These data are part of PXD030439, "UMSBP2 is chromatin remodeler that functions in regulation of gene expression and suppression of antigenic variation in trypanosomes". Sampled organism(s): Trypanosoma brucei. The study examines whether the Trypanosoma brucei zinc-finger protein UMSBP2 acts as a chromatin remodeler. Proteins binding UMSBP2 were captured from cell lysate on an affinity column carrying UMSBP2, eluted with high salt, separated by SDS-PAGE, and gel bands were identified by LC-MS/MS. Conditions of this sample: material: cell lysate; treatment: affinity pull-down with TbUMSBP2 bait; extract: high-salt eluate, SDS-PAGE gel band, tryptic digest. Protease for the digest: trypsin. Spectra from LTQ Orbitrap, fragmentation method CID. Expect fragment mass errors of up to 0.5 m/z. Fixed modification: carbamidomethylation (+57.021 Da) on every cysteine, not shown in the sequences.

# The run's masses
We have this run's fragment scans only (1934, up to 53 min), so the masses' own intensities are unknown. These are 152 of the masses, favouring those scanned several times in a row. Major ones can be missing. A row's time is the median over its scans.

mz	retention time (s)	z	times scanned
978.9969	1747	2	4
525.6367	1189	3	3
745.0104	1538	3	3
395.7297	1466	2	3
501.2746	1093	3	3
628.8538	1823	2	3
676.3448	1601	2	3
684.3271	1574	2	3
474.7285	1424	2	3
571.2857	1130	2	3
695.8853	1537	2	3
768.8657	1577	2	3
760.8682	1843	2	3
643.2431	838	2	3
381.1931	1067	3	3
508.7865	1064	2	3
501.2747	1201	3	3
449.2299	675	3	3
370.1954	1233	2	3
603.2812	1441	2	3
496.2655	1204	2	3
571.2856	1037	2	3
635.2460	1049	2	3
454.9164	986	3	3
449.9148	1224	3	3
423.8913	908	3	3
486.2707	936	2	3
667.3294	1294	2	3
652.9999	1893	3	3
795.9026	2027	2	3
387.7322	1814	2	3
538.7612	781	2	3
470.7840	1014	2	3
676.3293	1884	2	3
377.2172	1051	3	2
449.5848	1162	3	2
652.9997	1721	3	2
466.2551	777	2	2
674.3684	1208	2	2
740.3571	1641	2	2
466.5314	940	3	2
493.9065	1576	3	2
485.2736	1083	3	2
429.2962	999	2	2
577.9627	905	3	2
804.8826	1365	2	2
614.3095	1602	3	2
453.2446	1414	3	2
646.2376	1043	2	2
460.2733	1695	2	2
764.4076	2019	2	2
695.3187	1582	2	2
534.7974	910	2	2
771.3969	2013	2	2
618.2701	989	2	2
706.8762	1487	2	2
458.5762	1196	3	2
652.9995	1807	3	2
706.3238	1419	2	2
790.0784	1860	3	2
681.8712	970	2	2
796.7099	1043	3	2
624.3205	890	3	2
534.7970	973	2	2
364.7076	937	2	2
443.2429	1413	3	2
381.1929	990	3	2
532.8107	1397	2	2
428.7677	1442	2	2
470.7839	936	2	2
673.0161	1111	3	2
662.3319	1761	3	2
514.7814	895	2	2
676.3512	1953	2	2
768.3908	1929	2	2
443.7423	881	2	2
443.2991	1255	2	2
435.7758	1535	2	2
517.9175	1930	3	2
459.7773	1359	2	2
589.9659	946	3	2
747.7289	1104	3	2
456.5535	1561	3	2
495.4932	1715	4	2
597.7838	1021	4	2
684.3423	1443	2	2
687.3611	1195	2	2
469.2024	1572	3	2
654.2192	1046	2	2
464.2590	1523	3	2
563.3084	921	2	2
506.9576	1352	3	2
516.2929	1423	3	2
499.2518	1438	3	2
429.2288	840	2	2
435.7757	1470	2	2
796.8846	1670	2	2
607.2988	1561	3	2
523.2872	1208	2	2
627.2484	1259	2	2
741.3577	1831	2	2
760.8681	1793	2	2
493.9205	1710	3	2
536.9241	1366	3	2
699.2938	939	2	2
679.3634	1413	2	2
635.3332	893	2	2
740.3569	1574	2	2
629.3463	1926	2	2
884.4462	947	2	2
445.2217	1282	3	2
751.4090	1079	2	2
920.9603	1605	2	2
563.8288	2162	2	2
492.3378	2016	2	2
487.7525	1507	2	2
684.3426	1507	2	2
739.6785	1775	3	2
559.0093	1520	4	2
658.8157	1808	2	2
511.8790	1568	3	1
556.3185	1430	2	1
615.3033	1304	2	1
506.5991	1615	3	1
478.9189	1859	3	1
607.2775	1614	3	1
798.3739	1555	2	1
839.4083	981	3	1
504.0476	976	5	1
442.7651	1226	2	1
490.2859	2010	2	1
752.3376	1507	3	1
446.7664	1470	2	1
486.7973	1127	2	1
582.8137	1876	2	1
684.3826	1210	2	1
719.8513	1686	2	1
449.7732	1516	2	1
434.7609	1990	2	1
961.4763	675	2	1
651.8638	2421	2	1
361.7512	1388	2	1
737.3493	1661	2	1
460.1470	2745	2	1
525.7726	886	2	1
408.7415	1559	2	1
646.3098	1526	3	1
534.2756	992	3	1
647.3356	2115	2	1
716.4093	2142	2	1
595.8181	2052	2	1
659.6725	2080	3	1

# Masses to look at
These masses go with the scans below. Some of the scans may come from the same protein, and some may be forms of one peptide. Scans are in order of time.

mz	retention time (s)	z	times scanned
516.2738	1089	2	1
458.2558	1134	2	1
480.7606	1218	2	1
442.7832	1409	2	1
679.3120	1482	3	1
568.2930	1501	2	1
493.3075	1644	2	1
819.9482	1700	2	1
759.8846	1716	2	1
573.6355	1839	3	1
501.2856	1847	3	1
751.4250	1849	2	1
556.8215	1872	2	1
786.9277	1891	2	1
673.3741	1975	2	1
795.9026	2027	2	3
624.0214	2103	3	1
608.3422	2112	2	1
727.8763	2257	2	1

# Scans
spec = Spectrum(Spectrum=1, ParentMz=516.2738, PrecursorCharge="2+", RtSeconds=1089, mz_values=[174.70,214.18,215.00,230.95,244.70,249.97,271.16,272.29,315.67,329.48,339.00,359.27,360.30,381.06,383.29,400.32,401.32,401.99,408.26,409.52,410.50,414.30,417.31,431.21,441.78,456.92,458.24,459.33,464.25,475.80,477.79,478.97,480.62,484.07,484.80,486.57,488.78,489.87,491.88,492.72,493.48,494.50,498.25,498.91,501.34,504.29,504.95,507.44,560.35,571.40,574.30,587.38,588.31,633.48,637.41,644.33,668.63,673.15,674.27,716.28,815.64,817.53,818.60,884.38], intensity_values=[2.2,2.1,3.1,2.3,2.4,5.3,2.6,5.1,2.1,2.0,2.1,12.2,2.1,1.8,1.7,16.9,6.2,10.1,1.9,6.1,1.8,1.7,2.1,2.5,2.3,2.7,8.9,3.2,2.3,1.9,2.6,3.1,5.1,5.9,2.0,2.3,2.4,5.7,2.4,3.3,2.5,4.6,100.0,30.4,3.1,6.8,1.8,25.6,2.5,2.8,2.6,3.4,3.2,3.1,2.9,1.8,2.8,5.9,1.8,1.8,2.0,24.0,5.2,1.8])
Ions assigned: 272.29 (y2 +PR), 359.27 (y3 +S), 458.24 (y4 +V), 587.38 (y5 +E), 817.53 (y7 +TE), 574.30 (b5), 400.32 (y7-H2O++), 507.44 (parent-H2O++), 360.30 (y3 isotope), 459.33 (y4 isotope), 818.60 (y7 isotope)
Possible peptides:
  ITTEEVSPR, confident

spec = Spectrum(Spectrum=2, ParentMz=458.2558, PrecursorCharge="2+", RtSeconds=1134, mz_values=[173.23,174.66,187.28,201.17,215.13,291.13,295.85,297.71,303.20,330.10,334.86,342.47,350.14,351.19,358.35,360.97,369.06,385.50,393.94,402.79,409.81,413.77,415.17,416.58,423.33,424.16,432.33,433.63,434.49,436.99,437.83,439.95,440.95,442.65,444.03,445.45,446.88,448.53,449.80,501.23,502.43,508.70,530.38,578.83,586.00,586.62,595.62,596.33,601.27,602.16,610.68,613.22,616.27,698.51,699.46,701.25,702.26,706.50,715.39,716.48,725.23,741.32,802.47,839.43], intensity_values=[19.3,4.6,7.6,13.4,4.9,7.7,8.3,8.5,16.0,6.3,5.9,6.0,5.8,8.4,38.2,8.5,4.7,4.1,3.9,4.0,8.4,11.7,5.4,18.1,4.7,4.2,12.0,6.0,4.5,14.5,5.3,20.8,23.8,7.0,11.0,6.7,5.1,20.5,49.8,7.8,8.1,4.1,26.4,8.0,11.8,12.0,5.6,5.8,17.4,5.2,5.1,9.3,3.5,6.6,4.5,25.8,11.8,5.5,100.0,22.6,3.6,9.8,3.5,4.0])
Ions assigned: 303.20 (y2 +QR), 530.38 (y4 +NL), 601.27 (y5 +A), 715.39 (y6 +N), 358.35 (y6++), 201.17 (b2 +SL), 613.22 (b6), 741.32 (b7 +Q), 596.33 (b6-NH3), 173.23 (a2), 602.16 (y5 isotope), 716.48 (y6 isotope)
Possible peptides:
  SLNANLQR, confident

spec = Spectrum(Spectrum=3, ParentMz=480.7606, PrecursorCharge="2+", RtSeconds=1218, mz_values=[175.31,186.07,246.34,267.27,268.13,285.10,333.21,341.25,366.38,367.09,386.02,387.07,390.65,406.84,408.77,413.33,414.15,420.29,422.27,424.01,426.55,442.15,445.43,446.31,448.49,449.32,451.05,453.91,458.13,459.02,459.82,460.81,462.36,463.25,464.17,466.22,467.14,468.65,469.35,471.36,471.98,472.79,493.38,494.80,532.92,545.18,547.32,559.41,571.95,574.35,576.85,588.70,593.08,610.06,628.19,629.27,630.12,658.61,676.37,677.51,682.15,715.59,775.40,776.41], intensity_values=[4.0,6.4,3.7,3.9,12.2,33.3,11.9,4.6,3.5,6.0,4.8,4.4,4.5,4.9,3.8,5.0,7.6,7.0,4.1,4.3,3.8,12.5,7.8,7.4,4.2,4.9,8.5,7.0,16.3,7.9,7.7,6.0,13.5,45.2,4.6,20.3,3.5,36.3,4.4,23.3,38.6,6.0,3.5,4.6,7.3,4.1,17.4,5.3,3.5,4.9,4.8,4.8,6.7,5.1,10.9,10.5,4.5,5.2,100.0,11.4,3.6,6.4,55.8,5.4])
Ions assigned: 333.21 (y3 +SAR), 547.32 (y5 +TL), 676.37 (y6 +E), 775.40 (y7 +V), 186.07 (b2 +NA), 285.10 (b3 +V), 414.15 (b4 +E), 628.19 (b6 +TL), 268.13 (b3-NH3), 471.98 (parent-H2O++), 677.51 (y6 isotope), 776.41 (y7 isotope)
Possible peptides:
  NAVETLSAR, confident

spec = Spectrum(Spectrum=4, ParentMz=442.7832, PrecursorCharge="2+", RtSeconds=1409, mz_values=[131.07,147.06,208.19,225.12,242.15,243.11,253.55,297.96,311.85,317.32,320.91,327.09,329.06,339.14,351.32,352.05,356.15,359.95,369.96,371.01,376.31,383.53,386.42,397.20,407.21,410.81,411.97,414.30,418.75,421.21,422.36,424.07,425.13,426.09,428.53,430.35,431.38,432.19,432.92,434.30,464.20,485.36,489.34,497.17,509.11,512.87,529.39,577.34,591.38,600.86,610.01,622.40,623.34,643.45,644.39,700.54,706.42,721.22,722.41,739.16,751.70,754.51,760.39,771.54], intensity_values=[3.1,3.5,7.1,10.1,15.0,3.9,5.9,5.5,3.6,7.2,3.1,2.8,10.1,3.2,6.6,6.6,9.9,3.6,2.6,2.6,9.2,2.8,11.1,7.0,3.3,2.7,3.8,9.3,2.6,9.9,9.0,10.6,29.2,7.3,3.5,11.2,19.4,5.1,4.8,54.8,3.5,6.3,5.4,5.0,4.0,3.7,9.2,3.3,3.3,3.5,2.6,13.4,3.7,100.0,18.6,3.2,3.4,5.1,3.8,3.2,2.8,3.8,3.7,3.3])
Ions assigned: 147.06 (y1 +K), 317.32 (y3 +AV), 430.35 (y4 +I), 529.39 (y5 +V), 643.45 (y6 +N), 771.54 (y7 +Q), 386.42 (y7++), 242.15 (b2 +LQ), 356.15 (b3 +N), 754.51 (y7-NH3), 225.12 (b2-NH3), 339.14 (b3-NH3), 622.40 (b6-NH3), 623.34 (b6-NH3 isotope), 644.39 (y6 isotope)
Possible peptides:
  LQNVIAVK, confident

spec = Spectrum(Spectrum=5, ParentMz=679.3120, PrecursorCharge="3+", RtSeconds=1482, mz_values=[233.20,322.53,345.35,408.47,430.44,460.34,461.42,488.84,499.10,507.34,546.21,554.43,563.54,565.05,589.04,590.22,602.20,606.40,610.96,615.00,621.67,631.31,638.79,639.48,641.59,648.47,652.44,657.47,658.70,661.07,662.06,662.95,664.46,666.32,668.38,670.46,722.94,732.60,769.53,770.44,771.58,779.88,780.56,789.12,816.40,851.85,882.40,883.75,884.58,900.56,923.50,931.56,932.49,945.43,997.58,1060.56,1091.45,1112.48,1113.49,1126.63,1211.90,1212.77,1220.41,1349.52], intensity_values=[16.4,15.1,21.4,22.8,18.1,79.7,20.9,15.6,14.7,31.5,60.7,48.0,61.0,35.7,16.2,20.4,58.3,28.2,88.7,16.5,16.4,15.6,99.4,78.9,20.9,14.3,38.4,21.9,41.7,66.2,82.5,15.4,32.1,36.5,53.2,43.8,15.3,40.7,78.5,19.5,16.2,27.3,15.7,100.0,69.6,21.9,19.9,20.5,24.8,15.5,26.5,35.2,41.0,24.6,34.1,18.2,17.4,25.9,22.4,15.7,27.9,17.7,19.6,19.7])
Ions assigned: 345.35 (y3 +AVR), 460.34 (y4 +D), 945.43 (y8), 1060.56 (y9 +D), 488.84 (b8++), 1091.45 (b9 +D), 546.21 (b9++), 1349.52 (b11 +EE), 732.60 (b12++ +N), 789.12 (b13++ +I), 931.56 (b16++ +DAV), 779.88 (b13-H2O++), 610.96 (y10++ or b10++), 816.40 (y7 or b7), 1220.41 (b10 or y10), 461.42 (y4 isotope)
Possible peptides:
  RPSEFAQCDEENIDAVR, confident

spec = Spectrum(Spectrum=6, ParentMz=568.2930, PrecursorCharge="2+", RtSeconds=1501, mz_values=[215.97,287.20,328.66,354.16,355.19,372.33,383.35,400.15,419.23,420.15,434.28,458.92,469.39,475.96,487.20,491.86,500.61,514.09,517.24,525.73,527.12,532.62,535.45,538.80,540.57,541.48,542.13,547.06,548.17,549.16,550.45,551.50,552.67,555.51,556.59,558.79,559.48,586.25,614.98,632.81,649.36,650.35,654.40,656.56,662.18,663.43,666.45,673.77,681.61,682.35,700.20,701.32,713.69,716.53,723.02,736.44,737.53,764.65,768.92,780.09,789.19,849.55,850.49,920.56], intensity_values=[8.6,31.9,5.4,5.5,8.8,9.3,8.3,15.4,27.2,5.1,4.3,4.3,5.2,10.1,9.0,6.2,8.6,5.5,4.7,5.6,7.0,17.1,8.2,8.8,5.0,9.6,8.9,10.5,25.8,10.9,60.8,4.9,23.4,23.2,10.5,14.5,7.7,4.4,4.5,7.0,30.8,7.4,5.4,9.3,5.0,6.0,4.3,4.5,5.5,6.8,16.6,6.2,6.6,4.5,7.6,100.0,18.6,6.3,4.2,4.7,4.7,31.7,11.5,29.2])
Ions assigned: 419.23 (y3 +PFR), 548.17 (y4 +E), 649.36 (y5 +T), 736.44 (y6 +S), 849.55 (y7 +I), 920.56 (y8 +A), 215.97 (b2 +TN), 287.20 (b3 +A), 400.15 (b4 +I), 487.20 (b5 +S), 383.35 (b4-NH3), 469.39 (b5-H2O), 700.20 (b7-NH3), 372.33 (a4), 420.15 (y3 isotope), 549.16 (y4 isotope), 650.35 (y5 isotope), 701.32 (b7-NH3 isotope), 737.53 (y6 isotope), 850.49 (y7 isotope)
Possible peptides:
  TNAISTEPFR, confident

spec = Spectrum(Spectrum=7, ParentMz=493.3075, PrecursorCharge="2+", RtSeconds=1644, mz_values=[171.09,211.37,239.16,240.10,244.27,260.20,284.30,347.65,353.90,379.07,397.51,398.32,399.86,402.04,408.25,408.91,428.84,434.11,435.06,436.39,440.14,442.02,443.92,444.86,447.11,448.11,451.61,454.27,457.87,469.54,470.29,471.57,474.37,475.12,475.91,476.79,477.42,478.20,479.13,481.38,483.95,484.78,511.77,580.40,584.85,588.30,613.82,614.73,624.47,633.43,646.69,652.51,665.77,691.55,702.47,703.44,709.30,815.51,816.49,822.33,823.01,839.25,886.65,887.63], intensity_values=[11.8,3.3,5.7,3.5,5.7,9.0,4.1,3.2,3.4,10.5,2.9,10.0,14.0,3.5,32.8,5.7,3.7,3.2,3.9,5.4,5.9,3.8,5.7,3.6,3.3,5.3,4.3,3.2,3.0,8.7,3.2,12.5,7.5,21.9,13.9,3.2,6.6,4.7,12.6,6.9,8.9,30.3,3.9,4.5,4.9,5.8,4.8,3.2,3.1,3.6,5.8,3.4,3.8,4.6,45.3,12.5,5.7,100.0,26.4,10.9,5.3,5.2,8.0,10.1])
Ions assigned: 260.20 (y2 +LK), 474.37 (y4 +TL), 588.30 (y5 +N), 702.47 (y6 +N), 815.51 (y7 +L), 408.25 (y7++), 886.65 (y8 +A), 171.09 (b2 +VA), 284.30 (b3 +L), 398.32 (b4 +N), 484.78 (parent-H2O++), 703.44 (y6 isotope), 816.49 (y7 isotope)
Possible peptides:
  VALNNTLLK, confident

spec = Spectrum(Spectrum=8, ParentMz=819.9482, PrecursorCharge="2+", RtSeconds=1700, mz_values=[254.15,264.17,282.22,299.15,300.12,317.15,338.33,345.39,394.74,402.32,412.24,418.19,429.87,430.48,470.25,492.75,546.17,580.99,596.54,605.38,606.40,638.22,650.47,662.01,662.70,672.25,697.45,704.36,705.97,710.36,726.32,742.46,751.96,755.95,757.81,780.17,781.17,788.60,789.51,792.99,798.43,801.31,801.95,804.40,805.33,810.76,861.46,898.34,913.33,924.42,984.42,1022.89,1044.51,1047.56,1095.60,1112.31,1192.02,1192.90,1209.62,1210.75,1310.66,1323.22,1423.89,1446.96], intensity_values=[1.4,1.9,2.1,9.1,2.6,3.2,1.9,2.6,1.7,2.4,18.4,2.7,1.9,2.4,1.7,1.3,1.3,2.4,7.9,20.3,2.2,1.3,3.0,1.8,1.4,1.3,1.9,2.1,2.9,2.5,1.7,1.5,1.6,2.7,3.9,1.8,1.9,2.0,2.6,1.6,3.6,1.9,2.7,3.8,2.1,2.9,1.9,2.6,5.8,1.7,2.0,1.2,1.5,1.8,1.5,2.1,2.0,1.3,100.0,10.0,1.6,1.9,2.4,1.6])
Ions assigned: 798.43 (y8), 913.33 (y9 +D), 984.42 (y10 +A), 1209.62 (y13 +PGA), 605.38 (y13++), 1423.89 (y15 +TI), 726.32 (b8), 412.24 (b4-H2O), 402.32 (a4), 299.15 (b3-H2O or y3-H2O), 1210.75 (y13 isotope)
Possible peptides:
  SQTIPGAADTPIVAAAR, confident

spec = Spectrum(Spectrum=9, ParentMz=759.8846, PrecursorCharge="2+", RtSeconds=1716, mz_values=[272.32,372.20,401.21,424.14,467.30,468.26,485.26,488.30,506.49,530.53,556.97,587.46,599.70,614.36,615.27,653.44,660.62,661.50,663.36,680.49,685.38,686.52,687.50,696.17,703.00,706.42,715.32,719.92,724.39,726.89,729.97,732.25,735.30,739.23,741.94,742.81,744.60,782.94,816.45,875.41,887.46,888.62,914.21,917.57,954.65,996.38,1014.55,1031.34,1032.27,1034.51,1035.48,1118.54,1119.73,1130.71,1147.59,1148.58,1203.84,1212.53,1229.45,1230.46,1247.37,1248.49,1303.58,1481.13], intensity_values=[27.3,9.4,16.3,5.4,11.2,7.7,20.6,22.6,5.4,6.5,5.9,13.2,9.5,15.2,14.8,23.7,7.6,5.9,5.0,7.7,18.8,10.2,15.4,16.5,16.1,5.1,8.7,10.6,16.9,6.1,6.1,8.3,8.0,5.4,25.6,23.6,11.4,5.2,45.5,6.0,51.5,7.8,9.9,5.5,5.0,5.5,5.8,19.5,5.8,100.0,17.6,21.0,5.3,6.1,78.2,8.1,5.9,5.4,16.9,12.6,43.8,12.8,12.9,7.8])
Ions assigned: 272.32 (y2 +PR), 401.21 (y3 +E), 488.30 (y4 +S), 587.46 (y5 +V), 816.45 (y7 +ND), 887.46 (y8 +A), 1034.51 (y9 +F), 1147.59 (y10 +I), 1303.58 (y12 +GV), 703.00 (y13++ +T), 372.20 (b4), 485.26 (b5 +I), 1031.34 (b10), 1118.54 (b11 +S), 1247.37 (b12 +E), 467.30 (b5-H2O), 614.36 (b6-H2O), 1014.55 (b10-NH3), 685.38 (b7-H2O or y6-NH3), 1229.45 (b12-H2O or y11-NH3), 888.62 (y8 isotope), 1032.27 (b10 isotope), 1035.48 (y9 isotope), 1119.73 (b11 isotope), 1148.58 (y10 isotope), 1248.49 (b12 isotope)
Possible peptides:
  NTGVIFANDVSEPR, confident

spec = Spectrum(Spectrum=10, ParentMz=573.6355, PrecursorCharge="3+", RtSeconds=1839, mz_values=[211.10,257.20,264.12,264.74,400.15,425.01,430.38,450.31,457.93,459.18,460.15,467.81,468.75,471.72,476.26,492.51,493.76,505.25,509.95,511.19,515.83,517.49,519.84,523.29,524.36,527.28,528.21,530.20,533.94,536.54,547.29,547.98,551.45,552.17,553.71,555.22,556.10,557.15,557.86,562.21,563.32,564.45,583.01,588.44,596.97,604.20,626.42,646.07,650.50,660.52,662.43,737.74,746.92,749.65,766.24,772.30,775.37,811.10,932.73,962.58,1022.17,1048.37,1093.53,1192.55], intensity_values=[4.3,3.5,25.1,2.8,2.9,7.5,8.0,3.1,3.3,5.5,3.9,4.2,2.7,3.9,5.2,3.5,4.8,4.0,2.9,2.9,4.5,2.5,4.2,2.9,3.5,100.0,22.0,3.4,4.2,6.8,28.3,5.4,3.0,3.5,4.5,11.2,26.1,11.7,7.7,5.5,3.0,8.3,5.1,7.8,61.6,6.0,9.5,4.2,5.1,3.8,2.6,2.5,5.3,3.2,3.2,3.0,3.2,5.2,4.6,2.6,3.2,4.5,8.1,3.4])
Ions assigned: 430.38 (y4), 527.28 (y5 +P), 264.12 (y5++), 626.42 (y6 +V), 515.83 (y10++), 1093.53 (b10), 547.29 (b10++), 1192.55 (b11 +V), 596.97 (b11++), 524.36 (b5-H2O), 528.21 (y5 isotope)
Possible peptides:
  KGIENFEFGAVPPGTR, fairly confident

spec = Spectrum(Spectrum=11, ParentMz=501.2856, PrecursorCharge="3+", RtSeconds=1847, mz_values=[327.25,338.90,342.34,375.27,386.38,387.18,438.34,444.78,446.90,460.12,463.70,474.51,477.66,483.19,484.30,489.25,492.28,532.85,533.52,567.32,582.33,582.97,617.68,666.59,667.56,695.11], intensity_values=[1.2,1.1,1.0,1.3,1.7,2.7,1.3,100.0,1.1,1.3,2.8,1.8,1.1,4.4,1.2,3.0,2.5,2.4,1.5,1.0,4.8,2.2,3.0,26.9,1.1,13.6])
Ions assigned: 532.85 (y9++), 582.33 (y10++ +V), 666.59 (y12++ +PA), 444.78 (y12+++), 695.11 (y13++ +G), 463.70 (y13+++), 483.19 (b10++)
Possible peptides:
  LGPAVEGEVLFSKR, confident

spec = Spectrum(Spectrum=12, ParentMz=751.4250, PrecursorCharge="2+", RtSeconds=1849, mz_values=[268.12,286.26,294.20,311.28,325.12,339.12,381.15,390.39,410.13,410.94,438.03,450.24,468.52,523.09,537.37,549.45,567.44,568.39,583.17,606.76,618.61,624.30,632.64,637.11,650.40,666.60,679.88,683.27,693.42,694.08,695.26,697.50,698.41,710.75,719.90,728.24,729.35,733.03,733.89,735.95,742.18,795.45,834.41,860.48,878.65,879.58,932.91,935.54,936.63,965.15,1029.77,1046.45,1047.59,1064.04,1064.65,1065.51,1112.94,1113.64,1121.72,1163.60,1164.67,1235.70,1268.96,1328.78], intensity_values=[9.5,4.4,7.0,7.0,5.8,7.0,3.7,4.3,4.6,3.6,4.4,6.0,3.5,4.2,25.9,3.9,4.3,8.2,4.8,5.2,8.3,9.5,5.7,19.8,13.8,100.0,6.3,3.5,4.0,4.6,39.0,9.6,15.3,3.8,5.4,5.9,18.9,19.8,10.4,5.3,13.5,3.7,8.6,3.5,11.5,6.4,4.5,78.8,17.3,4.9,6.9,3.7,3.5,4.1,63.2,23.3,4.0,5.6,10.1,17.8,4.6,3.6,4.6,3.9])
Ions assigned: 390.39 (y3 +SKR), 537.37 (y4 +F), 650.40 (y5 +L), 878.65 (y7 +EV), 935.54 (y8 +G), 1064.65 (y9 +E), 1163.60 (y10 +V), 666.60 (y12++ +PA), 695.26 (y13++ +G), 268.12 (b3 +LGP), 339.12 (b4 +A), 567.44 (b6 +VE), 624.30 (b7 +G), 286.26 (y2-NH3), 860.48 (y7-H2O), 549.45 (b6-H2O), 834.41 (b9-H2O), 311.28 (a4), 742.18 (parent-H2O++), 879.58 (y7 isotope), 936.63 (y8 isotope), 1065.51 (y9 isotope), 1164.67 (y10 isotope)
Possible peptides:
  LGPAVEGEVLFSKR, confident

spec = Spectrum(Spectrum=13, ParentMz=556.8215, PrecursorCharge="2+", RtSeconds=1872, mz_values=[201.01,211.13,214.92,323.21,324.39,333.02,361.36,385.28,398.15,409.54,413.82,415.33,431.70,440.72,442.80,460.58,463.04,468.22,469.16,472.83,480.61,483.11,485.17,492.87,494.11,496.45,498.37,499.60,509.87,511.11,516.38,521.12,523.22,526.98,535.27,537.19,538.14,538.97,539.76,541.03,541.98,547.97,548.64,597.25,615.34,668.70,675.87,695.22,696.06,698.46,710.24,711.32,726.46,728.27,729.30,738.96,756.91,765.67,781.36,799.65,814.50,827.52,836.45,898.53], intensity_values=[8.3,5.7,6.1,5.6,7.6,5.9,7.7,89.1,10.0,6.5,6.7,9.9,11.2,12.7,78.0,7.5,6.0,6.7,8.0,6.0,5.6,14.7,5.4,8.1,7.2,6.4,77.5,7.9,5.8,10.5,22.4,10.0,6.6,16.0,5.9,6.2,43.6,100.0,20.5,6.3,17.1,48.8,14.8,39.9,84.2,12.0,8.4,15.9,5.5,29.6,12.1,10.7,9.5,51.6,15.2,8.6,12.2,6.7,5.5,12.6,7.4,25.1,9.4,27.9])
Ions assigned: 385.28 (y3 +PLR), 498.37 (y4 +L), 698.46 (y6 +TV), 827.52 (y7 +E), 898.53 (y8 +A), 415.33 (b4), 516.38 (b5 +T), 615.34 (b6 +V), 728.27 (b7 +L), 597.25 (y5 or b6-H2O), 547.97 (parent-H2O++), 729.30 (b7 isotope)
Possible peptides:
  DVAETVLPLR, confident

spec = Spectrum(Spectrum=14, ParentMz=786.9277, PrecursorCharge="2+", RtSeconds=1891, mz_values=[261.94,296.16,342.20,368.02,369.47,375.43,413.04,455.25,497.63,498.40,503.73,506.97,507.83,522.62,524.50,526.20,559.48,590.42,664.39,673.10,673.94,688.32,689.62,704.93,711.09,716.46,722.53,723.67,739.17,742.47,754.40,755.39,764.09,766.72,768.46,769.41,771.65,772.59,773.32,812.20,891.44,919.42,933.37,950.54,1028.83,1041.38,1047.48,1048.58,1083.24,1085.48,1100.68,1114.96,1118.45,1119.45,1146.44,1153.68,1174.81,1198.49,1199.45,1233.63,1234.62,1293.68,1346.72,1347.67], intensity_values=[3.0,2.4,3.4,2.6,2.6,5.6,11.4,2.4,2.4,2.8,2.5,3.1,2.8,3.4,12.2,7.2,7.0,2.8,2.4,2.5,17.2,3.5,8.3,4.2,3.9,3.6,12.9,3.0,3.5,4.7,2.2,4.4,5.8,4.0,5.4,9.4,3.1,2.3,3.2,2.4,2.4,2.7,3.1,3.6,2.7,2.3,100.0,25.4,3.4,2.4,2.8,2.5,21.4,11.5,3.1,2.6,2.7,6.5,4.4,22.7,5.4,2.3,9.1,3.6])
Ions assigned: 375.43 (y3 +ISR), 689.62 (y7), 950.54 (y9 +CT), 1047.48 (y10 +P), 524.50 (y10++), 1118.45 (y11 +A), 1233.63 (y12 +D), 1346.72 (y13 +L), 673.94 (y13++), 455.25 (b4), 526.20 (b5 +A), 1085.48 (b11), 1198.49 (b12 +I), 773.32 (y8-NH3), 933.37 (y9-NH3), 1100.68 (y11-H2O), 1293.68 (b13-H2O), 498.40 (a5), 755.39 (a7), 1048.58 (y10 isotope), 1119.45 (y11 isotope), 1199.45 (b12 isotope), 1234.62 (y12 isotope), 1347.67 (y13 isotope)
Possible peptides:
  ILLDAPCTGSGIISR, confident

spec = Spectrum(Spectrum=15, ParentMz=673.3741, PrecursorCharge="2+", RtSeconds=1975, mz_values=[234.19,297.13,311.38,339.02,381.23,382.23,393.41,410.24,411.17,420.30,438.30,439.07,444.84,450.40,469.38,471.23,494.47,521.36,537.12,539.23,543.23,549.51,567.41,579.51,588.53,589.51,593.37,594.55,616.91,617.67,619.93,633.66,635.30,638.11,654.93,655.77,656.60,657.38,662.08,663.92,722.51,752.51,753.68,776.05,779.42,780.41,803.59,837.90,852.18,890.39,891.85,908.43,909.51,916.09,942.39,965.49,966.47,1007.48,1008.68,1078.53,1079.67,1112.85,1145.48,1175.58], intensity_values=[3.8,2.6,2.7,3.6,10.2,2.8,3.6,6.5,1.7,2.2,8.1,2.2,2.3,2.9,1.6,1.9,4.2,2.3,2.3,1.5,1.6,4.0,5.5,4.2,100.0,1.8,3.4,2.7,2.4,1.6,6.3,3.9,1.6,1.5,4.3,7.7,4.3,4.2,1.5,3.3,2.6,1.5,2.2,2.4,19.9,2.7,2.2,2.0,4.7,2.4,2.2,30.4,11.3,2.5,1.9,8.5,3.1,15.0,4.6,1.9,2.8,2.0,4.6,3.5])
Relative to scan 12, this peptide measures about 156.10 Da lighter. The peaks in common include that scan's b6. Shifted by that mass: that scan's y3 to 234.19 (y2 here), y4 to 381.23 (y3 here), y7 to 722.51 (y6 here), y8 to 779.42 (y7 here), y9 to 908.43 (y8 here).
Ions assigned: 234.19 (y2 +SK), 381.23 (y3 +F), 593.37 (y5 +VL), 722.51 (y6 +E), 779.42 (y7 +G), 908.43 (y8 +E), 1007.48 (y9 +V), 1175.58 (y11 +PA), 588.53 (y11++), 616.91 (y12++ +G), 438.30 (b5), 567.41 (b6 +E), 965.49 (b10), 890.39 (y8-H2O), 420.30 (b5-H2O), 410.24 (a5), 382.23 (y3 isotope), 780.41 (y7 isotope), 909.51 (y8 isotope), 966.47 (b10 isotope), 1008.68 (y9 isotope)
Possible peptides:
  LGPAVEGEVLFSK, confident

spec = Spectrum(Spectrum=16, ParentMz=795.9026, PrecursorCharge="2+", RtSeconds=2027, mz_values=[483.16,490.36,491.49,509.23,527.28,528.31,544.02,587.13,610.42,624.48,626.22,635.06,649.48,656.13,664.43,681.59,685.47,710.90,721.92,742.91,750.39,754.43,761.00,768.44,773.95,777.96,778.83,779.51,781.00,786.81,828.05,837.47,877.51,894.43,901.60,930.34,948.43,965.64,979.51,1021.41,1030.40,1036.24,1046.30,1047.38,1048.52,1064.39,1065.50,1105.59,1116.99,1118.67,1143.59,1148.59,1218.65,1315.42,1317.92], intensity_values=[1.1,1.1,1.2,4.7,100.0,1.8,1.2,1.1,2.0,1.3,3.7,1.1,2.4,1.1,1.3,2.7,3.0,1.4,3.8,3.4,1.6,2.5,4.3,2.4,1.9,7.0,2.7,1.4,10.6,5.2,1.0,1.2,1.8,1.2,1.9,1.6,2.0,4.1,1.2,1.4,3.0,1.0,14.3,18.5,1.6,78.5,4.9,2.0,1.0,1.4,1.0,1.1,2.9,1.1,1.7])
Compared with scan 10, the neutral mass is about 128.09 Da lighter. Recurring here: that scan's y5 and y6. Moved by the same mass: that scan's b11 to 1064.39 (b10 here).
Ions assigned: 527.28 (y5), 626.22 (y6 +V), 754.43 (y8 +GA), 1030.40 (y10 +EF), 1064.39 (b10), 509.23 (y5-H2O), 948.43 (b9-NH3), 1046.30 (b10-H2O), 1047.38 (b10-NH3), 786.81 (parent-H2O++), 528.31 (y5 isotope), 1048.52 (b10-NH3 isotope), 1065.50 (b10 isotope)
Possible peptides:
  GIENFEFGAVPPGTR, confident

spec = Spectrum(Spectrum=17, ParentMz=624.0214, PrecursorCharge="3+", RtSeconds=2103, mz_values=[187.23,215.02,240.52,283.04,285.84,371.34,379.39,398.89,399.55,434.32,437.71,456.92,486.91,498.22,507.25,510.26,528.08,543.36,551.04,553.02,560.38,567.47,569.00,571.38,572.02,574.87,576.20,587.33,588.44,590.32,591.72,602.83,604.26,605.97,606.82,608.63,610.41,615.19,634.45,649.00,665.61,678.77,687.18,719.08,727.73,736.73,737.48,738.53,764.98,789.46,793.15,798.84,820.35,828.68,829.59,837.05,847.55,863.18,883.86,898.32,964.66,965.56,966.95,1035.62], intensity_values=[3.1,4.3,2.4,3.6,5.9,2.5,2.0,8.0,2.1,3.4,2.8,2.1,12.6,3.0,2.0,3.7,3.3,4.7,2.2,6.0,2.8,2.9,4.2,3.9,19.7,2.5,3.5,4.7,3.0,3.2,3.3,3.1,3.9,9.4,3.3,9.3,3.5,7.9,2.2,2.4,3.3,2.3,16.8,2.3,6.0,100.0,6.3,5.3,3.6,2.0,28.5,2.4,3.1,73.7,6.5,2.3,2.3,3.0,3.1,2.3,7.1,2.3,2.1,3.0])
Ions assigned: 486.91 (y9++), 687.18 (y13++), 736.73 (y14++ +V), 793.15 (y15++ +I), 828.68 (y16++ +A), 215.02 (b2 +DV), 285.84 (b3 +A), 398.89 (b4 +I), 898.32 (b9), 572.02 (y11++ or b11++)
Possible peptides:
  DVAIVETGLPFGRPGLTK, fairly confident

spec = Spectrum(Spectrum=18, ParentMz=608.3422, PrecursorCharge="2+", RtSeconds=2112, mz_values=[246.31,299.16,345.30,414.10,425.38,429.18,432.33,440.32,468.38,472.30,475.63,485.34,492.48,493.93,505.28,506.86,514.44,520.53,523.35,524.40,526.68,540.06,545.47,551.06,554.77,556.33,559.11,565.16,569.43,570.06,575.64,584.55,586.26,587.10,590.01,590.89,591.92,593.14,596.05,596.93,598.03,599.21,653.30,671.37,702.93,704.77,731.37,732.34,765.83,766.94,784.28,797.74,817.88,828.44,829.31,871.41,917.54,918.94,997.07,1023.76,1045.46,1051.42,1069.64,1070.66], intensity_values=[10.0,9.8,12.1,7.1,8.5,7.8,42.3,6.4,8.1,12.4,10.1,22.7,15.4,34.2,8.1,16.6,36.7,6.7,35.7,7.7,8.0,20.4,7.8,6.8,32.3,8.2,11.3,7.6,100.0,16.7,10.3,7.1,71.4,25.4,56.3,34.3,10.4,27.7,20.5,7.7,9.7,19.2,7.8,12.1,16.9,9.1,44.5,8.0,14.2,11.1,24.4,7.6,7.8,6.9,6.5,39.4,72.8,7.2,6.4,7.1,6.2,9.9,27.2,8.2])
Ions assigned: 246.31 (y2 +VK), 345.30 (y3 +V), 432.33 (y4 +S), 545.47 (y5 +I), 731.37 (y7 +AD), 917.54 (y8 +W), 1045.46 (y9 +Q), 523.35 (y9++), 299.16 (b3 +GLQ), 485.34 (b4 +W), 556.33 (b5 +A), 671.37 (b6 +D), 784.28 (b7 +I), 871.41 (b8 +S), 1069.64 (b10 +VV), 468.38 (b4-NH3), 653.30 (b6-H2O), 599.21 (parent-H2O++), 732.34 (y7 isotope), 1070.66 (b10 isotope)
Possible peptides:
  GLQWADISVVK, confident

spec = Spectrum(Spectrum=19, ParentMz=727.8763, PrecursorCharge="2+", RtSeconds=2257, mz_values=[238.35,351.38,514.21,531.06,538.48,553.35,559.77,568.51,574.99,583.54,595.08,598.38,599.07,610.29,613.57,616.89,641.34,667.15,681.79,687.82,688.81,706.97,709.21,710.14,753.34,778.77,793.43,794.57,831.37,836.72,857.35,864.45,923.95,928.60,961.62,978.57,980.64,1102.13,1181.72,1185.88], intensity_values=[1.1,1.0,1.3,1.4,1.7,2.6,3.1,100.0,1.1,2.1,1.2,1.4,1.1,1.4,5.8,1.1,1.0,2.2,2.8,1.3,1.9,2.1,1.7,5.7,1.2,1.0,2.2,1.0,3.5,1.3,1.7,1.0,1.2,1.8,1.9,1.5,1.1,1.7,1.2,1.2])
Ions assigned: none made
Possible peptides: not identified

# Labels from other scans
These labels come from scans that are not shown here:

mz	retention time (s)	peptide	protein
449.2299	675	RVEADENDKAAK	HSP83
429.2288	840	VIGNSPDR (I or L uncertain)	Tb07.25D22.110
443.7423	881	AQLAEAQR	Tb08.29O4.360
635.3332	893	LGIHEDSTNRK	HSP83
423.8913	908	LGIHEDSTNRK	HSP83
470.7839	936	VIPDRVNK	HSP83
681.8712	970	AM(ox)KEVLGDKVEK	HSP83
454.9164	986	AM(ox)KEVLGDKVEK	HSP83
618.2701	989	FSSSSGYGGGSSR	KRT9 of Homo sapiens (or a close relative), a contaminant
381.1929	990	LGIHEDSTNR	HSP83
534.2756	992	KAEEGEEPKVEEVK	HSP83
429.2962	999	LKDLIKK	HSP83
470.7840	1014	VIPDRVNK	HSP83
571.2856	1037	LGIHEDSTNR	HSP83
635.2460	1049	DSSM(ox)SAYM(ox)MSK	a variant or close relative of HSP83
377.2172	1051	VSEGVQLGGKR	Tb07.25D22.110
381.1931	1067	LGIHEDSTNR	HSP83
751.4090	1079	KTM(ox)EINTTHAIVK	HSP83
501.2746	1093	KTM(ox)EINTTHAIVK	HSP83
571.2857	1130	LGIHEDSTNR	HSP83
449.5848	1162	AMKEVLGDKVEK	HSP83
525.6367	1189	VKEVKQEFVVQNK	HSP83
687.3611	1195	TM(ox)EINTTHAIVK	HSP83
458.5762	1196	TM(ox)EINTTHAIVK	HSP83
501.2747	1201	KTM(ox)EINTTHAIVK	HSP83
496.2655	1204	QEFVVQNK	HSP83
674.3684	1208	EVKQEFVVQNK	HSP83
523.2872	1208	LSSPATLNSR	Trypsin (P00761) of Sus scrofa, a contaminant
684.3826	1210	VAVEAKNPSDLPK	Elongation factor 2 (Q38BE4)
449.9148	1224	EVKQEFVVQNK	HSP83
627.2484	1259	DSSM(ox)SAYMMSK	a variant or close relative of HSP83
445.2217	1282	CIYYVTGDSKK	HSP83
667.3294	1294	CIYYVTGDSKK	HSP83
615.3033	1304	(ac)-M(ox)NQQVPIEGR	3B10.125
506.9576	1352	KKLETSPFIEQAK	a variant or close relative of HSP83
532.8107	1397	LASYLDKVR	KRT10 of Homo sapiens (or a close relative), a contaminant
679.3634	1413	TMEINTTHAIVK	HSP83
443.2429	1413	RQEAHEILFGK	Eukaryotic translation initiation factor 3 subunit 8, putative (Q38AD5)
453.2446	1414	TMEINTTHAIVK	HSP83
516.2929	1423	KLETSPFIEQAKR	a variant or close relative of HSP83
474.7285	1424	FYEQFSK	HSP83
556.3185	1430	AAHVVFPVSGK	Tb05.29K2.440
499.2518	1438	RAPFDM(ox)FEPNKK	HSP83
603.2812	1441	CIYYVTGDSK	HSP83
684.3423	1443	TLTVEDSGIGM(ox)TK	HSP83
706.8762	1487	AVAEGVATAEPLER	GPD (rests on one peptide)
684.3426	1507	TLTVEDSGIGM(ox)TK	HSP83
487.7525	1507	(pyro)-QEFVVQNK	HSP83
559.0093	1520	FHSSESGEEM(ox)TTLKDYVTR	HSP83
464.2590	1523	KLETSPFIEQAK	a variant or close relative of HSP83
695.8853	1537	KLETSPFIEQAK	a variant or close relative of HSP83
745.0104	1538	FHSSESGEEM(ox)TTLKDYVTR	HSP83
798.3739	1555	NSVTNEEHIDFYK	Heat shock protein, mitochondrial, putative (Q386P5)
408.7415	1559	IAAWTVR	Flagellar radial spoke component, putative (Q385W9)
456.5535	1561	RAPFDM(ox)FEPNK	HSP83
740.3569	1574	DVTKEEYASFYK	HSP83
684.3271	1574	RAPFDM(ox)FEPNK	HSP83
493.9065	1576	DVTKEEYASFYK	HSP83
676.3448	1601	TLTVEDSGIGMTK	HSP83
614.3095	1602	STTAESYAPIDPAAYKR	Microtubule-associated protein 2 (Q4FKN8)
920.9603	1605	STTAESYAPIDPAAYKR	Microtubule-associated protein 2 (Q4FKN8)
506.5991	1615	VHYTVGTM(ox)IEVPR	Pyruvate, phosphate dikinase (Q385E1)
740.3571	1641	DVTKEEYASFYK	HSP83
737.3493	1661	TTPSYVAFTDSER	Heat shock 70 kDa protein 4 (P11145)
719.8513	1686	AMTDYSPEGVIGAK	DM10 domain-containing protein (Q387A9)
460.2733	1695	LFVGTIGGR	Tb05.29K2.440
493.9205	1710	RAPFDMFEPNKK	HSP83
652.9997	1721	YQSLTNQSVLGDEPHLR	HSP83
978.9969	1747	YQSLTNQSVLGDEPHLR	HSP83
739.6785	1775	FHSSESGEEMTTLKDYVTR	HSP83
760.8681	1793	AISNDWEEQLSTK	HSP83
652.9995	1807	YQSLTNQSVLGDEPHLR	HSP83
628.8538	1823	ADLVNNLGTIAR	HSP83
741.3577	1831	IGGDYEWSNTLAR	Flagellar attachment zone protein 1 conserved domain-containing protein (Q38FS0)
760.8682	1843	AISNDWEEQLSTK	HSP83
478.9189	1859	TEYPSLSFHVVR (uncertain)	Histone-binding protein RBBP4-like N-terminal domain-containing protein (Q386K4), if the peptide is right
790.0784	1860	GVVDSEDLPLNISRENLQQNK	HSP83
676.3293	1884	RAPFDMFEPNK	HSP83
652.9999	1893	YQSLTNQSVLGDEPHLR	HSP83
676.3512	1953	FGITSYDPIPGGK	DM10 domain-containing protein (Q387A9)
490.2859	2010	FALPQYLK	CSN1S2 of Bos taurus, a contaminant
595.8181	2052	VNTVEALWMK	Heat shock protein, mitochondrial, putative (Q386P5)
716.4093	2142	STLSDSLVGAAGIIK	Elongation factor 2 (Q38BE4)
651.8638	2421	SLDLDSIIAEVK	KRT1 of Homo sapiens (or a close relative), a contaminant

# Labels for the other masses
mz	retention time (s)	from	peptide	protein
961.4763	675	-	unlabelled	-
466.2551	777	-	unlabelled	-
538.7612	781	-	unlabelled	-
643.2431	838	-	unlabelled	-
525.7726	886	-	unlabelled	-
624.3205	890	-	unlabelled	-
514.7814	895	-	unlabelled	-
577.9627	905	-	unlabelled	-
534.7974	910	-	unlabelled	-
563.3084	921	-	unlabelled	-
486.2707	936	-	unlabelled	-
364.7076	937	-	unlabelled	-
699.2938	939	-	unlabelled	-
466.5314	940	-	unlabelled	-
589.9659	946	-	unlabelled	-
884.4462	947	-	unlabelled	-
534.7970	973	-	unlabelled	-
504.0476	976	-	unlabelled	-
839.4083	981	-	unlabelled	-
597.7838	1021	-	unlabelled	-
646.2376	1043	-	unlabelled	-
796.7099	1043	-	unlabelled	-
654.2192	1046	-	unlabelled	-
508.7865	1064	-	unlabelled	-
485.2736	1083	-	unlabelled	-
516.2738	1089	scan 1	ITTEEVSPR	MKT1
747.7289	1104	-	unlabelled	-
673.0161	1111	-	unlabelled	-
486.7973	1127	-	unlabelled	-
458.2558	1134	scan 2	SLNANLQR	Tb04.30O21.90
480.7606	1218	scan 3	NAVETLSAR	RNA-binding protein, putative (Q584Q1)
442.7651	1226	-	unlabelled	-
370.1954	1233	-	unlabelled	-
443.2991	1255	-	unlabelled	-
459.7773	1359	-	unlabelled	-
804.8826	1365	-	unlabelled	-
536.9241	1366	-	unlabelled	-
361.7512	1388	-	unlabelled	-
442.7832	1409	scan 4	LQNVIAVK	Tb04.1D20.740
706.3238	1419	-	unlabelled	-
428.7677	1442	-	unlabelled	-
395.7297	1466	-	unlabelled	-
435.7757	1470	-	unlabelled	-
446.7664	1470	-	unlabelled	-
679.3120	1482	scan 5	RPSEFAQCDEENIDAVR	a variant or close relative of Tb04.1D20.740
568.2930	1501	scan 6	TNAISTEPFR	MKT1
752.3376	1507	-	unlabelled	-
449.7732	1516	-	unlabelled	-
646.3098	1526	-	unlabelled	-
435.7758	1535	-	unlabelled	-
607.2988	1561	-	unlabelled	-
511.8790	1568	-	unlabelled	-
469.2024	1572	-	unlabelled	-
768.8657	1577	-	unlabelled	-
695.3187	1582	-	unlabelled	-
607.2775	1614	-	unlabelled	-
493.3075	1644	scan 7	VALNNTLLK	RNA-binding protein, putative (Q584Q1)
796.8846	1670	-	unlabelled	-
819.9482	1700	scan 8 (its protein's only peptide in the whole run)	SQTIPGAADTPIVAAAR	Tb07.26A24.970 (rests on one peptide)
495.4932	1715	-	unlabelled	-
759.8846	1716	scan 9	NTGVIFANDVSEPR	Tb04.30O21.90
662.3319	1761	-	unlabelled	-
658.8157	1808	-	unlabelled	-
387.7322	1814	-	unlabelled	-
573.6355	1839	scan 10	KGIENFEFGAVPPGTR	methionine--tRNA ligase (Q38C91)
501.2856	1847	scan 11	LGPAVEGEVLFSKR	methionine--tRNA ligase (Q38C91)
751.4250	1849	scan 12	LGPAVEGEVLFSKR	methionine--tRNA ligase (Q38C91)
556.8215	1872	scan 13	DVAETVLPLR	MKT1
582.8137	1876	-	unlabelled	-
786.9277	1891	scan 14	ILLDAPCTGSGIISR	Tb04.30O21.90
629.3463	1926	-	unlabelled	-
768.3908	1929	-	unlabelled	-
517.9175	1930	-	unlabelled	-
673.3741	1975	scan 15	LGPAVEGEVLFSK	methionine--tRNA ligase (Q38C91)
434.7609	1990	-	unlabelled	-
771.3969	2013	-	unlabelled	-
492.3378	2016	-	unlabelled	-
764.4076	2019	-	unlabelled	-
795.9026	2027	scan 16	GIENFEFGAVPPGTR	methionine--tRNA ligase (Q38C91)
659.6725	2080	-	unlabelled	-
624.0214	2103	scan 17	DVAIVETGLPFGRPGLTK	Tb04.30O21.90
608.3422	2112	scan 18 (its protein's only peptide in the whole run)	GLQWADISVVK	Tb04.1H19.630 (rests on one peptide)
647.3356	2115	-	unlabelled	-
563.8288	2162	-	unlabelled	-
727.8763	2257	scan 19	unlabelled	-
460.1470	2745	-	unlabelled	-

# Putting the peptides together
- Scans 1, 6 and 13: 3 peptides of Post-transcriptional regulator MKT1 (MKT1, Q587E3). These scans cover residues 393-402 and 543-561 of its 735 residues.
- Scans 2, 9, 14 and 17: 4 peptides of Nucleolar protein, putative (Tb04.30O21.90, Q583H8). These scans cover residues 280-293, 296-303, 329-343 and 404-421 of its 525 residues.
- Scans 3 and 7: 2 peptides of RNA-binding protein, putative (Tb06.4M18.1180, Q584Q1). These scans cover residues 208-216 and 431-439 of its 724 residues.
- Scans 4 and 5: 2 peptides of Cytoskeleton-associated protein CAP5.5, putative (Tb04.1D20.740, Q57XZ9) or of its close relatives.
- Scans 10, 11, 12, 15 and 16: 4 peptides of methionine--tRNA ligase (Tb10.70.6470, Q38C91). These scans cover residues 736-765 of its 773 residues.